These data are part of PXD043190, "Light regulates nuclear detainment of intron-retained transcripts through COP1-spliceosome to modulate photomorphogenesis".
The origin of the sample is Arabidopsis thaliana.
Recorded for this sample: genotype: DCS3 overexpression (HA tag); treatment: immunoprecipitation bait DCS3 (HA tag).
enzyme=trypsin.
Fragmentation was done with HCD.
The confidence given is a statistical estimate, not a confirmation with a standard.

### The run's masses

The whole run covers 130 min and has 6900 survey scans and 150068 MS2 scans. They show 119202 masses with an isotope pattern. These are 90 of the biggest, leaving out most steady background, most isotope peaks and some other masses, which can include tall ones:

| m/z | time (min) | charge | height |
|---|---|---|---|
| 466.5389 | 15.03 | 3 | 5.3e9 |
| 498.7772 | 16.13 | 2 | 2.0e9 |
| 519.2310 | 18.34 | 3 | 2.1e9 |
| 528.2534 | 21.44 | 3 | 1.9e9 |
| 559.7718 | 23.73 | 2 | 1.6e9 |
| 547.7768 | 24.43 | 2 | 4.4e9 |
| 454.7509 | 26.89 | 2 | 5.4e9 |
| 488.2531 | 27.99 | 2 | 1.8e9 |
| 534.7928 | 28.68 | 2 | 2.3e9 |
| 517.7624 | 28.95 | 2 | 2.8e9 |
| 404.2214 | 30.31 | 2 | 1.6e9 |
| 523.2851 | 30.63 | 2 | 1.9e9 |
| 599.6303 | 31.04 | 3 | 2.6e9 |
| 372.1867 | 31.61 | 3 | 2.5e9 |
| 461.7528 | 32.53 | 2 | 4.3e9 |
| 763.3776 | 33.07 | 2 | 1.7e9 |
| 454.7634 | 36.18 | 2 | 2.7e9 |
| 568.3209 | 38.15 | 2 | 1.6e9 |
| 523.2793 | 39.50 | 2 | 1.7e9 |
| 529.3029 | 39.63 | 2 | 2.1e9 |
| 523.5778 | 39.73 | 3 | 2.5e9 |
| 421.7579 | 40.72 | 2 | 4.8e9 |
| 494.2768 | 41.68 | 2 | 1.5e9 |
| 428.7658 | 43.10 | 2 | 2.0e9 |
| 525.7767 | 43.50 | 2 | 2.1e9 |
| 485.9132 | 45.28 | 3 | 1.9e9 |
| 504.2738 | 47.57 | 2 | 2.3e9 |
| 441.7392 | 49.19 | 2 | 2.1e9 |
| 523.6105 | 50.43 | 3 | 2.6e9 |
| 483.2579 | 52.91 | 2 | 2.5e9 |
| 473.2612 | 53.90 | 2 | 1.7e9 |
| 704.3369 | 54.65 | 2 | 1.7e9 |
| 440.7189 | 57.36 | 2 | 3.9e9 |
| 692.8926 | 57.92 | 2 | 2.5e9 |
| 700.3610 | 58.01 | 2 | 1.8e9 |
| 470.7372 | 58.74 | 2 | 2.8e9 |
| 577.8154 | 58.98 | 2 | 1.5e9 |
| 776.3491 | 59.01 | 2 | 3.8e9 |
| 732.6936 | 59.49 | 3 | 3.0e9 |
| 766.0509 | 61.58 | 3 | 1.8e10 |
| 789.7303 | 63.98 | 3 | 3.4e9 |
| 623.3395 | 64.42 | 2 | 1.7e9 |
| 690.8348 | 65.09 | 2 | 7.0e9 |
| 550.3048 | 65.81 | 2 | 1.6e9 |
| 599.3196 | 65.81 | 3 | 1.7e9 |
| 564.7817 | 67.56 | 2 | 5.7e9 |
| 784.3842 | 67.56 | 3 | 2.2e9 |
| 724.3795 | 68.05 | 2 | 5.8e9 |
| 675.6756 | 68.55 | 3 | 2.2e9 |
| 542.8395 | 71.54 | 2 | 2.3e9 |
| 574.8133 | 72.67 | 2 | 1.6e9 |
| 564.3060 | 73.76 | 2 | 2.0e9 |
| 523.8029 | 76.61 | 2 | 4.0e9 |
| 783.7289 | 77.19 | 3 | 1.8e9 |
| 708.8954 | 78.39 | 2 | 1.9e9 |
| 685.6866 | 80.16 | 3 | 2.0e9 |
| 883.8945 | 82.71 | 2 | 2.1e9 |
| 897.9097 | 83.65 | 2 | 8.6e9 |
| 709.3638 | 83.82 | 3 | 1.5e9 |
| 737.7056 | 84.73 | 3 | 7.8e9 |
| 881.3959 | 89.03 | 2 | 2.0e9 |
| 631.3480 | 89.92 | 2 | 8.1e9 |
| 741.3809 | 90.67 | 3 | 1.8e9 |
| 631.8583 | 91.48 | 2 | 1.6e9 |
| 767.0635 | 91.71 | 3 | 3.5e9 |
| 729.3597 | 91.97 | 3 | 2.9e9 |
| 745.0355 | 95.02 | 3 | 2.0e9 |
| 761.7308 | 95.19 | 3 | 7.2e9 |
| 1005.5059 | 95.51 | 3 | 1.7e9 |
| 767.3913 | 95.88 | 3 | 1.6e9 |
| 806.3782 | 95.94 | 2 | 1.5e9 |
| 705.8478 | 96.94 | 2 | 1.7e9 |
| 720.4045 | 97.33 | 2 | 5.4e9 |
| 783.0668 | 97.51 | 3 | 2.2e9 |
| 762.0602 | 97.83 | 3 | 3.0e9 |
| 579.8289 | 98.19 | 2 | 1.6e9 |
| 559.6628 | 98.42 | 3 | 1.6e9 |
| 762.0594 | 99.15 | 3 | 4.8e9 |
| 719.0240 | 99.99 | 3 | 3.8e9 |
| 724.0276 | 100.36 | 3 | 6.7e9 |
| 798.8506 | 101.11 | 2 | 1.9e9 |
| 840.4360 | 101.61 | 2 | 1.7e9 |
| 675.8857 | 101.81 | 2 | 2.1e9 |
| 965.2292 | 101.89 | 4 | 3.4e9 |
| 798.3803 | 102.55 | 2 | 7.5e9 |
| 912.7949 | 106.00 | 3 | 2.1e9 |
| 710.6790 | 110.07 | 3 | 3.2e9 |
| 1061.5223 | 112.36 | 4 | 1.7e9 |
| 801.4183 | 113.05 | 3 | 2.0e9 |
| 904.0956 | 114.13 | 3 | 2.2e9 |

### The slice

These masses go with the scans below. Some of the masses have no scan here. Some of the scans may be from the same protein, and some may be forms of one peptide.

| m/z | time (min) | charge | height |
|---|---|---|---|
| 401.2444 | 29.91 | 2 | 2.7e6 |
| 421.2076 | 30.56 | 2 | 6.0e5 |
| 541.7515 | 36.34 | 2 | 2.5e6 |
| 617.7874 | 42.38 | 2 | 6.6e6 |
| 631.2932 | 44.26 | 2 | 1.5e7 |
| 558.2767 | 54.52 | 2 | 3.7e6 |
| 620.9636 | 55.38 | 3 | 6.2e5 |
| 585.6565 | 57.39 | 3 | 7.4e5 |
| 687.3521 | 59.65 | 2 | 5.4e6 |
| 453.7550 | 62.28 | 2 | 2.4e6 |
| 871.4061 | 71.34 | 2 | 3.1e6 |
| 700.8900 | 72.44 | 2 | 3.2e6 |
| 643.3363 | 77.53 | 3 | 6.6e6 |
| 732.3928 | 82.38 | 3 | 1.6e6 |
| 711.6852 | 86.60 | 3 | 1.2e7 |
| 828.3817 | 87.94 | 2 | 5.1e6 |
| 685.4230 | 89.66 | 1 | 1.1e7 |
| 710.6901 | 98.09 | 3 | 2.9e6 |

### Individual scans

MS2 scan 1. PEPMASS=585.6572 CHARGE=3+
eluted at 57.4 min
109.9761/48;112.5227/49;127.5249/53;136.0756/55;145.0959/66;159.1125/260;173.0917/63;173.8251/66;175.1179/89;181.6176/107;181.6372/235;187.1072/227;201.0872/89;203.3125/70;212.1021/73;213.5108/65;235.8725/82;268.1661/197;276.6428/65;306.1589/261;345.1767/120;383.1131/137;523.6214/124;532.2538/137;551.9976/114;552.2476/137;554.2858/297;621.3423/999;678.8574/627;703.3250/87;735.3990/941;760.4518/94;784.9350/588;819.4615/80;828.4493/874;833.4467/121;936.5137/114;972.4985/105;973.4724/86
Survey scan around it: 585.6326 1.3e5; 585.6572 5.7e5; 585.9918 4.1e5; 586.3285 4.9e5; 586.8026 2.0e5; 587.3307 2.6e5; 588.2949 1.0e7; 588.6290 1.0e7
Peaks accounted for: y1 = 175.1179, y2 = 306.1589, y4 = 532.2538, y8 = 972.4985, y10^2 = 621.3423, y11^2 = 678.8574, y12^2 = 735.3990, y13^2 = 784.9350, y13^3 = 523.6214, y14^2 = 828.4493, b2 = 187.1072, b3-H2O = 268.1661, a2 = 159.1125, internal PN = 212.1021
Possible identities:
* VSVLDIRPNTKPEMR 99%
From: Calcium-dependent lipid-binding family protein (At1g48090, A0A1P8AMQ1)

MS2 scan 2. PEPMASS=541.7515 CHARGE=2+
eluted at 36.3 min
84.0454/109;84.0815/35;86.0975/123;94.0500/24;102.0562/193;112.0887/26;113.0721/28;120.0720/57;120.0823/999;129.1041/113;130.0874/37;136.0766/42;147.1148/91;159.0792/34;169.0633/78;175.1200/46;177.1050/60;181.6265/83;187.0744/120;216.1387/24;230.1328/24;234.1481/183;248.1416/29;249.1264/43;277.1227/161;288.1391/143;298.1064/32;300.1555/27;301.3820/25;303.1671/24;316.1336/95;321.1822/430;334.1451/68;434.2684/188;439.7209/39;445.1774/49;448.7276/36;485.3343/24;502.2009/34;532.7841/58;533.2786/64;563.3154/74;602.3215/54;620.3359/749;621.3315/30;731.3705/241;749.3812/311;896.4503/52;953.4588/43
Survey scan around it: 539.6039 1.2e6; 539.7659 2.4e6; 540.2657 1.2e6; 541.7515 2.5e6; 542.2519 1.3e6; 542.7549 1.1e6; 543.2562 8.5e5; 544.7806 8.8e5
Peaks accounted for: y1 = 147.1148, y2 = 234.1481, y3 = 321.1822, y4 = 434.2684, y5 = 563.3154, y6 = 620.3359, y7 = 749.3812, y8 = 896.4503, y8^2 = 448.7276, b2 = 187.0744, b3 = 334.1451, y1-H2O = 129.1041, y1-NH3 = 130.0874, y2-H2O = 216.1387, y3-H2O = 303.1671, y6-H2O = 602.3215, y7-H2O = 731.3705, y8-H2O^2 = 439.7209, b2-H2O = 169.0633, b3-H2O = 316.1336, b4-H2O = 445.1774, b5-H2O = 502.2009, a1 = 102.0562, a2 = 159.0792, internal FE-CO = 249.1264, internal FE = 277.1227, imm E-H2O = 84.0454, imm K-NH3 = 84.0815, imm L/I = 86.0975, imm F = 120.0823
Possible identities:
* EGFEGEISSK 99%
From: Proteasome subunit alpha type-2-A (PAB1, O23708) (or a close relative)

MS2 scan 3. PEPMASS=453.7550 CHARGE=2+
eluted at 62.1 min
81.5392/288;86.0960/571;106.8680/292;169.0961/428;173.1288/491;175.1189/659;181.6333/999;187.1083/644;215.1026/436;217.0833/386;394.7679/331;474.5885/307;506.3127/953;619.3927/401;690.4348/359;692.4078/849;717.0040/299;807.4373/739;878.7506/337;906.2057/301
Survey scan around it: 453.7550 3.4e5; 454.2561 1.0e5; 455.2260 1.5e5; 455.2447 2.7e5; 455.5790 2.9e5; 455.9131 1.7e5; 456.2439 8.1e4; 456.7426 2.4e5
Peaks accounted for: -
Possible identities: none found

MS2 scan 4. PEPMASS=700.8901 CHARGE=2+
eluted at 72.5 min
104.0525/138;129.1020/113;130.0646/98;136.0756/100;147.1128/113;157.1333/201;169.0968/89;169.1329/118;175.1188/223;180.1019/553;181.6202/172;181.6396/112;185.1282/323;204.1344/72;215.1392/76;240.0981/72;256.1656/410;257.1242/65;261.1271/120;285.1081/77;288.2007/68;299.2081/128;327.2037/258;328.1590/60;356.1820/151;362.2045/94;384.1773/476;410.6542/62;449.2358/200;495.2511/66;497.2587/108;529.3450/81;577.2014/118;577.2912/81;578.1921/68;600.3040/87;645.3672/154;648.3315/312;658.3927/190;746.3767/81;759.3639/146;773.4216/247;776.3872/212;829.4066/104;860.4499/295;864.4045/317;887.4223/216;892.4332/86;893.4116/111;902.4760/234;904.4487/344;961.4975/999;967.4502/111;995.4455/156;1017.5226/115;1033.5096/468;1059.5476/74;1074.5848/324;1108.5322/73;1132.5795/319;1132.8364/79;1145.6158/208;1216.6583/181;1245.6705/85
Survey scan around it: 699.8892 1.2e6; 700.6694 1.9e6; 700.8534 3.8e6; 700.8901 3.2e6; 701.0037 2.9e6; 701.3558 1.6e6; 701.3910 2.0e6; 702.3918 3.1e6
Peaks accounted for: y1 = 175.1188, y2 = 288.2007, y4 = 529.3450, y5 = 658.3927, y6 = 773.4216, y7 = 860.4499, y8 = 961.4975, y9 = 1074.5848, y10 = 1145.6158, y11 = 1216.6583, b2 = 185.1282, b3 = 256.1656, b4 = 327.2037, a2 = 157.1333, a4 = 299.2081
Possible identities:
* IAAAITSDEQLLR 99%
From: Calcium-dependent lipid-binding family protein (At1g48090, A0A1P8AMQ1)
Another precursor seems to contribute: LM[Oxidation]EYGNMLVMEQENVKR/3 at m/z 700.67, with b2 = 261.1271, y5 = 645.3672, y7 = 902.4760, y8 = 1033.5096, y9 = 1132.5795, y10 = 1245.6705

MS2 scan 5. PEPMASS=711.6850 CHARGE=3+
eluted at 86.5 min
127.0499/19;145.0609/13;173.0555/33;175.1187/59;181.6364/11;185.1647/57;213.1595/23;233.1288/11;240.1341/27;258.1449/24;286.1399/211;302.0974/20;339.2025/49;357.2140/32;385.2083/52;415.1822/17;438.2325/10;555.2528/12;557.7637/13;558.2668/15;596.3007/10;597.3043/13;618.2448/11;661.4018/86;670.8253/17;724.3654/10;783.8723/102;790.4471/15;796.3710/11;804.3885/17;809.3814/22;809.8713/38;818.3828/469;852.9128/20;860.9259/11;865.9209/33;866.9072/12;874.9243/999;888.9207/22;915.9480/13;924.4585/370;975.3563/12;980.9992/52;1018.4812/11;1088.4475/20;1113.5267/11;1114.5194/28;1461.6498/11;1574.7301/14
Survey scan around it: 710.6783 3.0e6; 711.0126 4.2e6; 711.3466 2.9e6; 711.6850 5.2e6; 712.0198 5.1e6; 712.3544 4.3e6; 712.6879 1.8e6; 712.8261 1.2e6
Peaks accounted for: y1 = 175.1187, y15^2 = 874.9243, y16^2 = 924.4585, b3 = 286.1399, b4 = 385.2083, b16^2 = 865.9209, y16-NH3^2 = 915.9480, a3 = 258.1449, a4 = 357.2140
Possible identities:
* VEGVMTKQGVNEEIDTVER 40%
From: Nodulin homeobox (NDX, F4JI44), if the peptide is right

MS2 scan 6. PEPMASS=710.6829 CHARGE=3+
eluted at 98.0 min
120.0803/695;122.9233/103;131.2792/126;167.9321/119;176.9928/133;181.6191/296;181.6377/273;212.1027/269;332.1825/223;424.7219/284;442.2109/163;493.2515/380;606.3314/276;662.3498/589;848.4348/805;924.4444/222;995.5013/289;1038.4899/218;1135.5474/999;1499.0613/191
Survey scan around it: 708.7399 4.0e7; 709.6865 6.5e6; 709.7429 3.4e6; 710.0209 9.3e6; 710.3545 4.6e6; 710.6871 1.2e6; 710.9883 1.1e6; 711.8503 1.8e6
Peaks accounted for: y6 = 662.3498, y8 = 924.4444, y9 = 1038.4899, y10 = 1135.5474, b5 = 493.2515, b6 = 606.3314, b7^2 = 332.1825, b9 = 848.4348, b9^2 = 424.7219, b10 = 995.5013, internal PN = 212.1027, imm F = 120.0803
Possible identities:
* HGAINLGQGFPNFDGPDFVK 90%
From: DIS3-like exonuclease 2 (AT9943_LOCUS5762, A0A7G2E6X0)

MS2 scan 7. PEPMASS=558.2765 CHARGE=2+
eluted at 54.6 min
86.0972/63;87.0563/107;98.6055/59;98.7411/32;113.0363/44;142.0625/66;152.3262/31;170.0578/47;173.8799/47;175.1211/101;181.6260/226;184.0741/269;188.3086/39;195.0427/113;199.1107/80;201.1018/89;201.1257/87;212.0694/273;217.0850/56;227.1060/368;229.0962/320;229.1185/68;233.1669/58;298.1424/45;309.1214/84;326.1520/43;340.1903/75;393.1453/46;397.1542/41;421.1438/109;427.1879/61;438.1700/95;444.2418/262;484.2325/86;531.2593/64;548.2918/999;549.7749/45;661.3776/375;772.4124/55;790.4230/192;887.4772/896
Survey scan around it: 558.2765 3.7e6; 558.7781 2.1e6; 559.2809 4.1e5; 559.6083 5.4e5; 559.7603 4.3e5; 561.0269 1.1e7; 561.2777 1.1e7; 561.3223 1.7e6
Peaks accounted for: y1 = 175.1211, y4 = 548.2918, y5 = 661.3776, y6 = 790.4230, y7 = 887.4772, y7^2 = 444.2418, b2 = 229.0962, b3 = 326.1520, y4-NH3 = 531.2593, y6-H2O = 772.4124, b2-NH3 = 212.0694, b3-NH3 = 309.1214, b4-NH3 = 438.1700, a1 = 87.0563, a2 = 201.1018, precursor-NH3^2 = 549.7749, internal PE-CO = 199.1107, internal PE = 227.1060, internal PEI = 340.1903, imm L/I = 86.0972
Possible identities:
* NNPEIPFER 99%
From: Calcium-dependent lipid-binding family protein (At1g48090, A0A1P8AMQ1)

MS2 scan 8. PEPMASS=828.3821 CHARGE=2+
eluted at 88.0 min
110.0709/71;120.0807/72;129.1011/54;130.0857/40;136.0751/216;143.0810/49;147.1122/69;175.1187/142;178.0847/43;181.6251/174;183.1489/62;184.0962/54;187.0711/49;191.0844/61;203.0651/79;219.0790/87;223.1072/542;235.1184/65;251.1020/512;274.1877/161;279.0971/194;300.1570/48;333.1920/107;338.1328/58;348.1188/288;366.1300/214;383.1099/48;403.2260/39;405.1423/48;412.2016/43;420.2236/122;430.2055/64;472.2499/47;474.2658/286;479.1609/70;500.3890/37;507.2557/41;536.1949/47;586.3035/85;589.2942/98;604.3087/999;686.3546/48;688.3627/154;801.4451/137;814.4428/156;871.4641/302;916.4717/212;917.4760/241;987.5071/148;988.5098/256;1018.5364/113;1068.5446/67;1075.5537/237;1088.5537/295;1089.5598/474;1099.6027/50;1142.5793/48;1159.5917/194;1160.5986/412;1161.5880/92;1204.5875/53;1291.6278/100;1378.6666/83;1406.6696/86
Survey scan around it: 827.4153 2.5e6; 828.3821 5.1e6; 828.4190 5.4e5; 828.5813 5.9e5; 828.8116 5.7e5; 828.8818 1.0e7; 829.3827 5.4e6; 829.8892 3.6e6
Peaks accounted for: y1 = 175.1187, y2 = 274.1877, y3 = 403.2260, y4 = 474.2658, y5 = 589.2942, y6 = 688.3627, y7 = 801.4451, y8 = 916.4717, y9 = 987.5071, y10 = 1088.5537, y11 = 1159.5917, b2 = 279.0971, b3 = 366.1300, y11-NH3 = 1142.5793, b3-H2O = 348.1188, b4-H2O = 479.1609, a2 = 251.1020, a3 = 338.1328, internal ADI = 300.1570, imm Y = 136.0751, y8 M+1 = 917.4760
Possible identities:
* DYSMATADIVDAEVR 99%
From: ATP-dependent zinc metalloprotease FTSH 1, chloroplastic (FTSH1, Q39102)

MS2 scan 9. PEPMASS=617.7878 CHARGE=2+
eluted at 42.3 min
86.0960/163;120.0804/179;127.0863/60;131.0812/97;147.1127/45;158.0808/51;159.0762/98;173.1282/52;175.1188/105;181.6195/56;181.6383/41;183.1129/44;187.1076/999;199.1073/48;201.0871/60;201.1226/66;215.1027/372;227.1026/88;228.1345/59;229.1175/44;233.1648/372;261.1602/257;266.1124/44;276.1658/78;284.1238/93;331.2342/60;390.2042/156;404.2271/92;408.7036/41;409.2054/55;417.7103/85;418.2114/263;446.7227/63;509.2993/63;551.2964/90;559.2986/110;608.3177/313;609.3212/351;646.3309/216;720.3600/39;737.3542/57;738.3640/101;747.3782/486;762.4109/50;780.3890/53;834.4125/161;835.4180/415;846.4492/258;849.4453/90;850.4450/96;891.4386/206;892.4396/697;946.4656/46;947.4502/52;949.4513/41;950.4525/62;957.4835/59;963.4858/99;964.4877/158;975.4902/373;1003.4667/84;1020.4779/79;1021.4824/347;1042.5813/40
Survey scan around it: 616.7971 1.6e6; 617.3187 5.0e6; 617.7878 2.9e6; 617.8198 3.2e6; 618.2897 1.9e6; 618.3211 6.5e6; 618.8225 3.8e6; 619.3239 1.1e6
Peaks accounted for: y1 = 175.1188, y2 = 276.1658, y3 = 404.2271, y4 = 551.2964, y5 = 608.3177, y6 = 737.3542, y7 = 834.4125, y7^2 = 417.7103, y8 = 891.4386, y9 = 1020.4779, b2 = 215.1027, y7-H2O^2 = 408.7036, a2 = 187.1076, internal EGP-H2O = 266.1124, internal EGP = 284.1238, imm F = 120.0804
Possible identities:
* DVEGPEGFQTR 99%
From: Aquaporin PIP2-2 (PIP2-2, P43287)

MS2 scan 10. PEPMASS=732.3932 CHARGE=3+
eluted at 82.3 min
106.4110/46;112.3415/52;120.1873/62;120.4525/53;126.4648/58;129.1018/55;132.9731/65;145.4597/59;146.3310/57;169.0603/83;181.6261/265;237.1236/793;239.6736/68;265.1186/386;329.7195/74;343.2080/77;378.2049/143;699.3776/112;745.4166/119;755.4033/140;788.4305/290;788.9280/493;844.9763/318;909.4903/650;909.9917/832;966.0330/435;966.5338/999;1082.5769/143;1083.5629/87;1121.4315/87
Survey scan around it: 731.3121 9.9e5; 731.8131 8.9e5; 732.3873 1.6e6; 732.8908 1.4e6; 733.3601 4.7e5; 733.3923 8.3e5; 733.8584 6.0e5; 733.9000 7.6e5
Peaks accounted for: y3 = 343.2080, y7 = 755.4033, y10 = 1082.5769, y14^2 = 788.4305, y15^2 = 844.9763, y16^2 = 909.4903, y17^2 = 966.0330, b2 = 265.1186, b3 = 378.2049, a2 = 237.1236, y14^2 M+1 = 788.9280, y16^2 M+1 = 909.9917, y17^2 M+1 = 966.5338
Possible identities:
* TYIEISHLRPMVPVSEAPR 90%
From: Calcium-dependent lipid-binding family protein (At1g48090, A0A1P8AMQ1)

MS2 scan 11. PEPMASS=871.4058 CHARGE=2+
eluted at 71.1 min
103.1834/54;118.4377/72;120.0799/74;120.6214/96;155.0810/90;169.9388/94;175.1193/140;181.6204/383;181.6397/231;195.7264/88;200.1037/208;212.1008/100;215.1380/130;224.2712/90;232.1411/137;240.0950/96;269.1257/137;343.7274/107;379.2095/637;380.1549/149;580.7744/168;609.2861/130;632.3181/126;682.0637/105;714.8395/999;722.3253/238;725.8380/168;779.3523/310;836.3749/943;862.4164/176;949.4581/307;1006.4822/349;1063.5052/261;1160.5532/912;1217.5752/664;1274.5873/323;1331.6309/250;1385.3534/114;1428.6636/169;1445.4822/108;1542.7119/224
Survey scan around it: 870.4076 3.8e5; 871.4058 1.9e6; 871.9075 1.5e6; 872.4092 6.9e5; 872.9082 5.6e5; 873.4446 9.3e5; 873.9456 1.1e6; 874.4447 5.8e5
Peaks accounted for: y1 = 175.1193, y2 = 232.1411, y3 = 379.2095, y6 = 722.3253, y7 = 779.3523, y8 = 836.3749, y9 = 949.4581, y10 = 1006.4822, y11 = 1063.5052, y12 = 1160.5532, y12^2 = 580.7744, y13 = 1217.5752, y13^2 = 609.2861, y14 = 1274.5873, y15 = 1331.6309, y16 = 1428.6636, y16^2 = 714.8395, y18 = 1542.7119, b2 = 200.1037, b3-NH3 = 240.0950, internal GP = 155.0810, internal GGPG = 269.1257, imm F = 120.0799
Possible identities:
* AQGGPGGGPGGLGGPMDFGR 99%
From: ATP-dependent zinc metalloprotease FTSH 1, chloroplastic (FTSH1, Q39102)

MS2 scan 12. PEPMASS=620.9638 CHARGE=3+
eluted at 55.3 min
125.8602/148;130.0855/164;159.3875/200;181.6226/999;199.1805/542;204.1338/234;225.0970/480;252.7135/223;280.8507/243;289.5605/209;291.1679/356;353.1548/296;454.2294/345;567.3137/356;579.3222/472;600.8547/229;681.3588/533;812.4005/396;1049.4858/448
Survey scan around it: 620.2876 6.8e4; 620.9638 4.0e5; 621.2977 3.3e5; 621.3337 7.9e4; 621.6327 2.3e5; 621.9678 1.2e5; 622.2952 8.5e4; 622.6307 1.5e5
Peaks accounted for: y2 = 204.1338, y3 = 291.1679, y4 = 454.2294, y5 = 567.3137, y6 = 681.3588, y7 = 812.4005, b5 = 579.3222, b9 = 1049.4858, y1-NH3 = 130.0855, a2 = 199.1805, internal SH = 225.0970, internal SHQ = 353.1548
Possible identities:
* LLSHQPDEEMNLYSGK 90%
From: Calcium-dependent lipid-binding family protein (At1g48090, A0A1P8AMQ1)

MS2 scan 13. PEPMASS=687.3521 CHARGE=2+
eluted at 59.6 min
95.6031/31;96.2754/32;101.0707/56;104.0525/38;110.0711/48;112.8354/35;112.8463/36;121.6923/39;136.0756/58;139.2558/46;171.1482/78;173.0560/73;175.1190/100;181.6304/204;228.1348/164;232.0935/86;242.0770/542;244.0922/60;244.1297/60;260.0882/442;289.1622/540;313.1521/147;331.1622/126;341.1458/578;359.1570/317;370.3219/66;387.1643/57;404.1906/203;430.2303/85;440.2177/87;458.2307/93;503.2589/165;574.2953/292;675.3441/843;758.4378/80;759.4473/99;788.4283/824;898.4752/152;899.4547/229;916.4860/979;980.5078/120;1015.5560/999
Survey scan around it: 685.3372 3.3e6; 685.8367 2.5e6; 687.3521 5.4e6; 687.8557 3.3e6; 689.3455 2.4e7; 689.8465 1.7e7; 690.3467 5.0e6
Peaks accounted for: y1 = 175.1190, y2 = 289.1622, y3 = 404.1906, y4 = 503.2589, y5 = 574.2953, y6 = 675.3441, y7 = 788.4283, y8 = 916.4860, y9 = 1015.5560, b2 = 173.0560, b3 = 260.0882, b4 = 359.1570, b5 = 458.2307, y3-NH3 = 387.1643, y8-H2O = 898.4752, y8-NH3 = 899.4547, b3-H2O = 242.0770, b4-H2O = 341.1458, b5-H2O = 440.2177, a3 = 232.0935, a4 = 331.1622, a5 = 430.2303, internal VQ = 228.1348, internal GSV = 244.1297, imm Q = 101.0707
Possible identities:
* DGSVVQLTAVDNR 99%
From: ATP-dependent zinc metalloprotease FTSH 1, chloroplastic (FTSH1, Q39102)

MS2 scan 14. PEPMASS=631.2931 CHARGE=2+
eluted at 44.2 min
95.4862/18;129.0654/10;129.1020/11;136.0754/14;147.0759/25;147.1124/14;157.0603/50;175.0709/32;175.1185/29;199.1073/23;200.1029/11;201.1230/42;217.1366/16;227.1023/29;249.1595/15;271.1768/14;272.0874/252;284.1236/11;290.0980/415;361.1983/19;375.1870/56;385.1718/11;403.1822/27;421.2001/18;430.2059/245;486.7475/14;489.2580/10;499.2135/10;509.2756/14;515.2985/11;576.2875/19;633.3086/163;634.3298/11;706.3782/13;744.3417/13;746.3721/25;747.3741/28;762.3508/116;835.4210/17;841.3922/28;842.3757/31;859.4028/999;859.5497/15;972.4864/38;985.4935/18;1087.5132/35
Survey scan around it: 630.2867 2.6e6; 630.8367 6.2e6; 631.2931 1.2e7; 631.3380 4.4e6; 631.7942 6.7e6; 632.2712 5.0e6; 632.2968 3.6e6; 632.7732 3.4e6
Peaks accounted for: y1 = 175.1185, y2 = 361.1983, y3 = 489.2580, y4 = 576.2875, y5 = 633.3086, y6 = 762.3508, y7 = 859.4028, y7^2 = 430.2059, y8 = 972.4864, y8^2 = 486.7475, y9 = 1087.5132, b2 = 175.0709, b3 = 290.0980, b4 = 403.1822, y6-H2O = 744.3417, y7-H2O = 841.3922, y7-NH3 = 842.3757, y7-H2O^2 = 421.2001, b2-H2O = 157.0603, b3-H2O = 272.0874, b4-H2O = 385.1718, a2 = 147.0759, a4 = 375.1870, internal PE-CO = 199.1073, internal PE = 227.1023, internal PEG = 284.1236, internal PEGSQ = 499.2135
Possible identities:
* SSDLPEGSQWR 99%
From: ATP-dependent zinc metalloprotease FTSH 1, chloroplastic (FTSH1, Q39102)

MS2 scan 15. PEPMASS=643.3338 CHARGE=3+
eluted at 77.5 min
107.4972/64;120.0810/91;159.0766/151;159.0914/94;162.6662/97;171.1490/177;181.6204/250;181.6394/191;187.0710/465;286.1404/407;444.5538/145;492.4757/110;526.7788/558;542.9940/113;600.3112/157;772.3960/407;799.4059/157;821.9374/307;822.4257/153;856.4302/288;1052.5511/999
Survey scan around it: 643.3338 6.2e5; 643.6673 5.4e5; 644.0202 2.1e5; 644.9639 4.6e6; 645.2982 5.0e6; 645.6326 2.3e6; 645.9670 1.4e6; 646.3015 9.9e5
Peaks accounted for: y7 = 799.4059, y8 = 856.4302, y10 = 1052.5511, y10^2 = 526.7788, y11^2 = 600.3112, y15^2 = 772.3960, y16^2 = 821.9374, b2 = 187.0710, b3 = 286.1404, a2 = 159.0766, imm F = 120.0810
Possible identities:
* GEVVGSLSFPVGHGESTLR 90%
From: Calcium-dependent lipid-binding family protein (At1g48090, A0A1P8AMQ1)

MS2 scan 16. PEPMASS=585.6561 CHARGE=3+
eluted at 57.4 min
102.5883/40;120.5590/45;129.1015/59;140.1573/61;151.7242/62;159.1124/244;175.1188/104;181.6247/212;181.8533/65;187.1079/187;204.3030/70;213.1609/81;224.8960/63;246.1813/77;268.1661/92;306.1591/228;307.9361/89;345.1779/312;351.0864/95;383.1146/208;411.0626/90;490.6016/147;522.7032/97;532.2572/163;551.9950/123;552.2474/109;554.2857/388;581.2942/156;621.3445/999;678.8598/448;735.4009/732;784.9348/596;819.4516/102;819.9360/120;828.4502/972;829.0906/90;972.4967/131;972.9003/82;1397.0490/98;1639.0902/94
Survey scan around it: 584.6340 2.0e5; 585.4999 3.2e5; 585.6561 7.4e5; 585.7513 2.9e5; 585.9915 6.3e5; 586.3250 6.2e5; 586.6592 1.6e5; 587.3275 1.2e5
The same precursor as scan 1 and at about the same time. Recurring here: that scan's y2, y4, y8, y10^2, y11^2, y12^2, y13^2 and y14^2.
Peaks accounted for: y1 = 175.1188, y2 = 306.1591, y4 = 532.2572, y8 = 972.4967, y10^2 = 621.3445, y11^2 = 678.8598, y12^2 = 735.4009, y12^3 = 490.6016, y13^2 = 784.9348, y14^2 = 828.4502, b2 = 187.1079, y14-H2O^2 = 819.4516, y14-NH3^2 = 819.9360, b3-H2O = 268.1661, a2 = 159.1124, internal VL = 213.1609
Possible identities:
* VSVLDIRPNTKPEMR 99%
From: Calcium-dependent lipid-binding family protein (At1g48090, A0A1P8AMQ1)

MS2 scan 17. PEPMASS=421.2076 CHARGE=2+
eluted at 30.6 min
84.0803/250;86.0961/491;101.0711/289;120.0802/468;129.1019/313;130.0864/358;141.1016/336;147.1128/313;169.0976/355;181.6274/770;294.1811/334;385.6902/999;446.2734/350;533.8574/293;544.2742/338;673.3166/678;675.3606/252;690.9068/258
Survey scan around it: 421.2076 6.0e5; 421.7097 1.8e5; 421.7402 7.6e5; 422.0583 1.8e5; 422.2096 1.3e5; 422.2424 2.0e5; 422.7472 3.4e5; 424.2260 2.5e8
Peaks accounted for: y1 = 147.1128, y2 = 294.1811, y4 = 544.2742, y5 = 673.3166, y6^2 = 385.6902, b2 = 169.0976, y1-H2O = 129.1019, y1-NH3 = 130.0864, a2 = 141.1016, imm K-NH3 = 84.0803, imm F = 120.0802
Possible identities:
* APESYFK 99%
From: DIS3-like exonuclease 2 (AT9943_LOCUS5762, A0A7G2E6X0)

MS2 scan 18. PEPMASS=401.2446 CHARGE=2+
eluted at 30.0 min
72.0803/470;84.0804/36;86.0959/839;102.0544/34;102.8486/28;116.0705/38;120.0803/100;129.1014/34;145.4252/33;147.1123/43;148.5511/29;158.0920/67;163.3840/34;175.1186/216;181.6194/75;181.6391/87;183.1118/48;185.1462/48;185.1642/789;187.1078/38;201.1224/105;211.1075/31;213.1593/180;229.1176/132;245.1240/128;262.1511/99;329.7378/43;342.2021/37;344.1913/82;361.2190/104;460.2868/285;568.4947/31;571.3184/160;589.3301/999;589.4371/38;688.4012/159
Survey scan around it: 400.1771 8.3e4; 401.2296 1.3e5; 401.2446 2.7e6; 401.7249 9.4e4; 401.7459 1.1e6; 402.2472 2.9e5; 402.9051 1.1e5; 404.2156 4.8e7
Peaks accounted for: y1 = 175.1186, y2 = 262.1511, y3 = 361.2190, y4 = 460.2868, y5 = 589.3301, y6 = 688.4012, b2 = 213.1593, b3 = 342.2021, y1-NH3 = 158.0920, y2-NH3 = 245.1240, y3-NH3 = 344.1913, y5-H2O = 571.3184, a2 = 185.1642, internal VS = 187.1078, internal VE-CO = 201.1224, internal VE-H2O = 211.1075, internal VE = 229.1176, imm V = 72.0803, imm L/I = 86.0959, imm E = 102.0544
Possible identities:
* LVEVVSR 99%
From: Calcium-dependent lipid-binding family protein (At1g48090, A0A1P8AMQ1)

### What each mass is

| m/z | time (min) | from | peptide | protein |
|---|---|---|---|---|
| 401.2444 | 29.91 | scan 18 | LVEVVSR | Calcium-dependent lipid-binding family protein (A0A1P8AMQ1) |
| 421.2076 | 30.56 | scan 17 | APESYFK | DIS3-like exonuclease 2 (A0A7G2E6X0) |
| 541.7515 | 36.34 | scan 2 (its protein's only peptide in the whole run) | EGFEGEISSK | PAB1 (or a close relative) (rests on one peptide) |
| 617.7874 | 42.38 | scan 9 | DVEGPEGFQTR | PIP2-2 |
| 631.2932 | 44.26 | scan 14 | SSDLPEGSQWR | FTSH1 |
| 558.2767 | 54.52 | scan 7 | NNPEIPFER | Calcium-dependent lipid-binding family protein (A0A1P8AMQ1) |
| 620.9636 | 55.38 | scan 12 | LLSHQPDEEMNLYSGK | Calcium-dependent lipid-binding family protein (A0A1P8AMQ1) |
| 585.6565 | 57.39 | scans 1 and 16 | VSVLDIRPNTKPEMR | Calcium-dependent lipid-binding family protein (A0A1P8AMQ1) |
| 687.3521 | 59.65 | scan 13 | DGSVVQLTAVDNR | FTSH1 |
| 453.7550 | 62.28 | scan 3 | unlabelled | - |
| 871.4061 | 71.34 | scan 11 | AQGGPGGGPGGLGGPMDFGR | FTSH1 |
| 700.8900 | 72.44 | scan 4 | IAAAITSDEQLLR | Calcium-dependent lipid-binding family protein (A0A1P8AMQ1) |
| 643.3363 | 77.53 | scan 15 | GEVVGSLSFPVGHGESTLR | Calcium-dependent lipid-binding family protein (A0A1P8AMQ1) |
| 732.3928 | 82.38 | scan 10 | TYIEISHLRPMVPVSEAPR | Calcium-dependent lipid-binding family protein (A0A1P8AMQ1) |
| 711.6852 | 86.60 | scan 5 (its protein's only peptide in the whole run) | VEGVMTKQGVNEEIDTVER (only a guess) | NDX, if the peptide is right (rests on one peptide) |
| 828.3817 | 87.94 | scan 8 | DYSMATADIVDAEVR | FTSH1 |
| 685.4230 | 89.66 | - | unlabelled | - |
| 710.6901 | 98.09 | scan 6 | HGAINLGQGFPNFDGPDFVK | DIS3-like exonuclease 2 (A0A7G2E6X0) |

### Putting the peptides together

- Scans 1, 4, 7, 10, 12, 15, 16 and 18: 7 peptides of Calcium-dependent lipid-binding family protein (At1g48090, A0A1P8AMQ1). These scans cover residues 325-333, 356-362, 365-383, 519-534, 1669-1683, 2785-2803 and 3942-3954 of its 4173 residues.
- Scans 6 and 17: 2 peptides of DIS3-like exonuclease 2 (AT9943_LOCUS5762, A0A7G2E6X0). These scans cover residues 1132-1151 and 1384-1390 of its 1493 residues.
- Scans 8, 11, 13 and 14: 4 peptides of ATP-dependent zinc metalloprotease FTSH 1, chloroplastic (FTSH1, Q39102). These scans cover residues 125-135, 156-168, 227-246 and 649-663 of its 716 residues.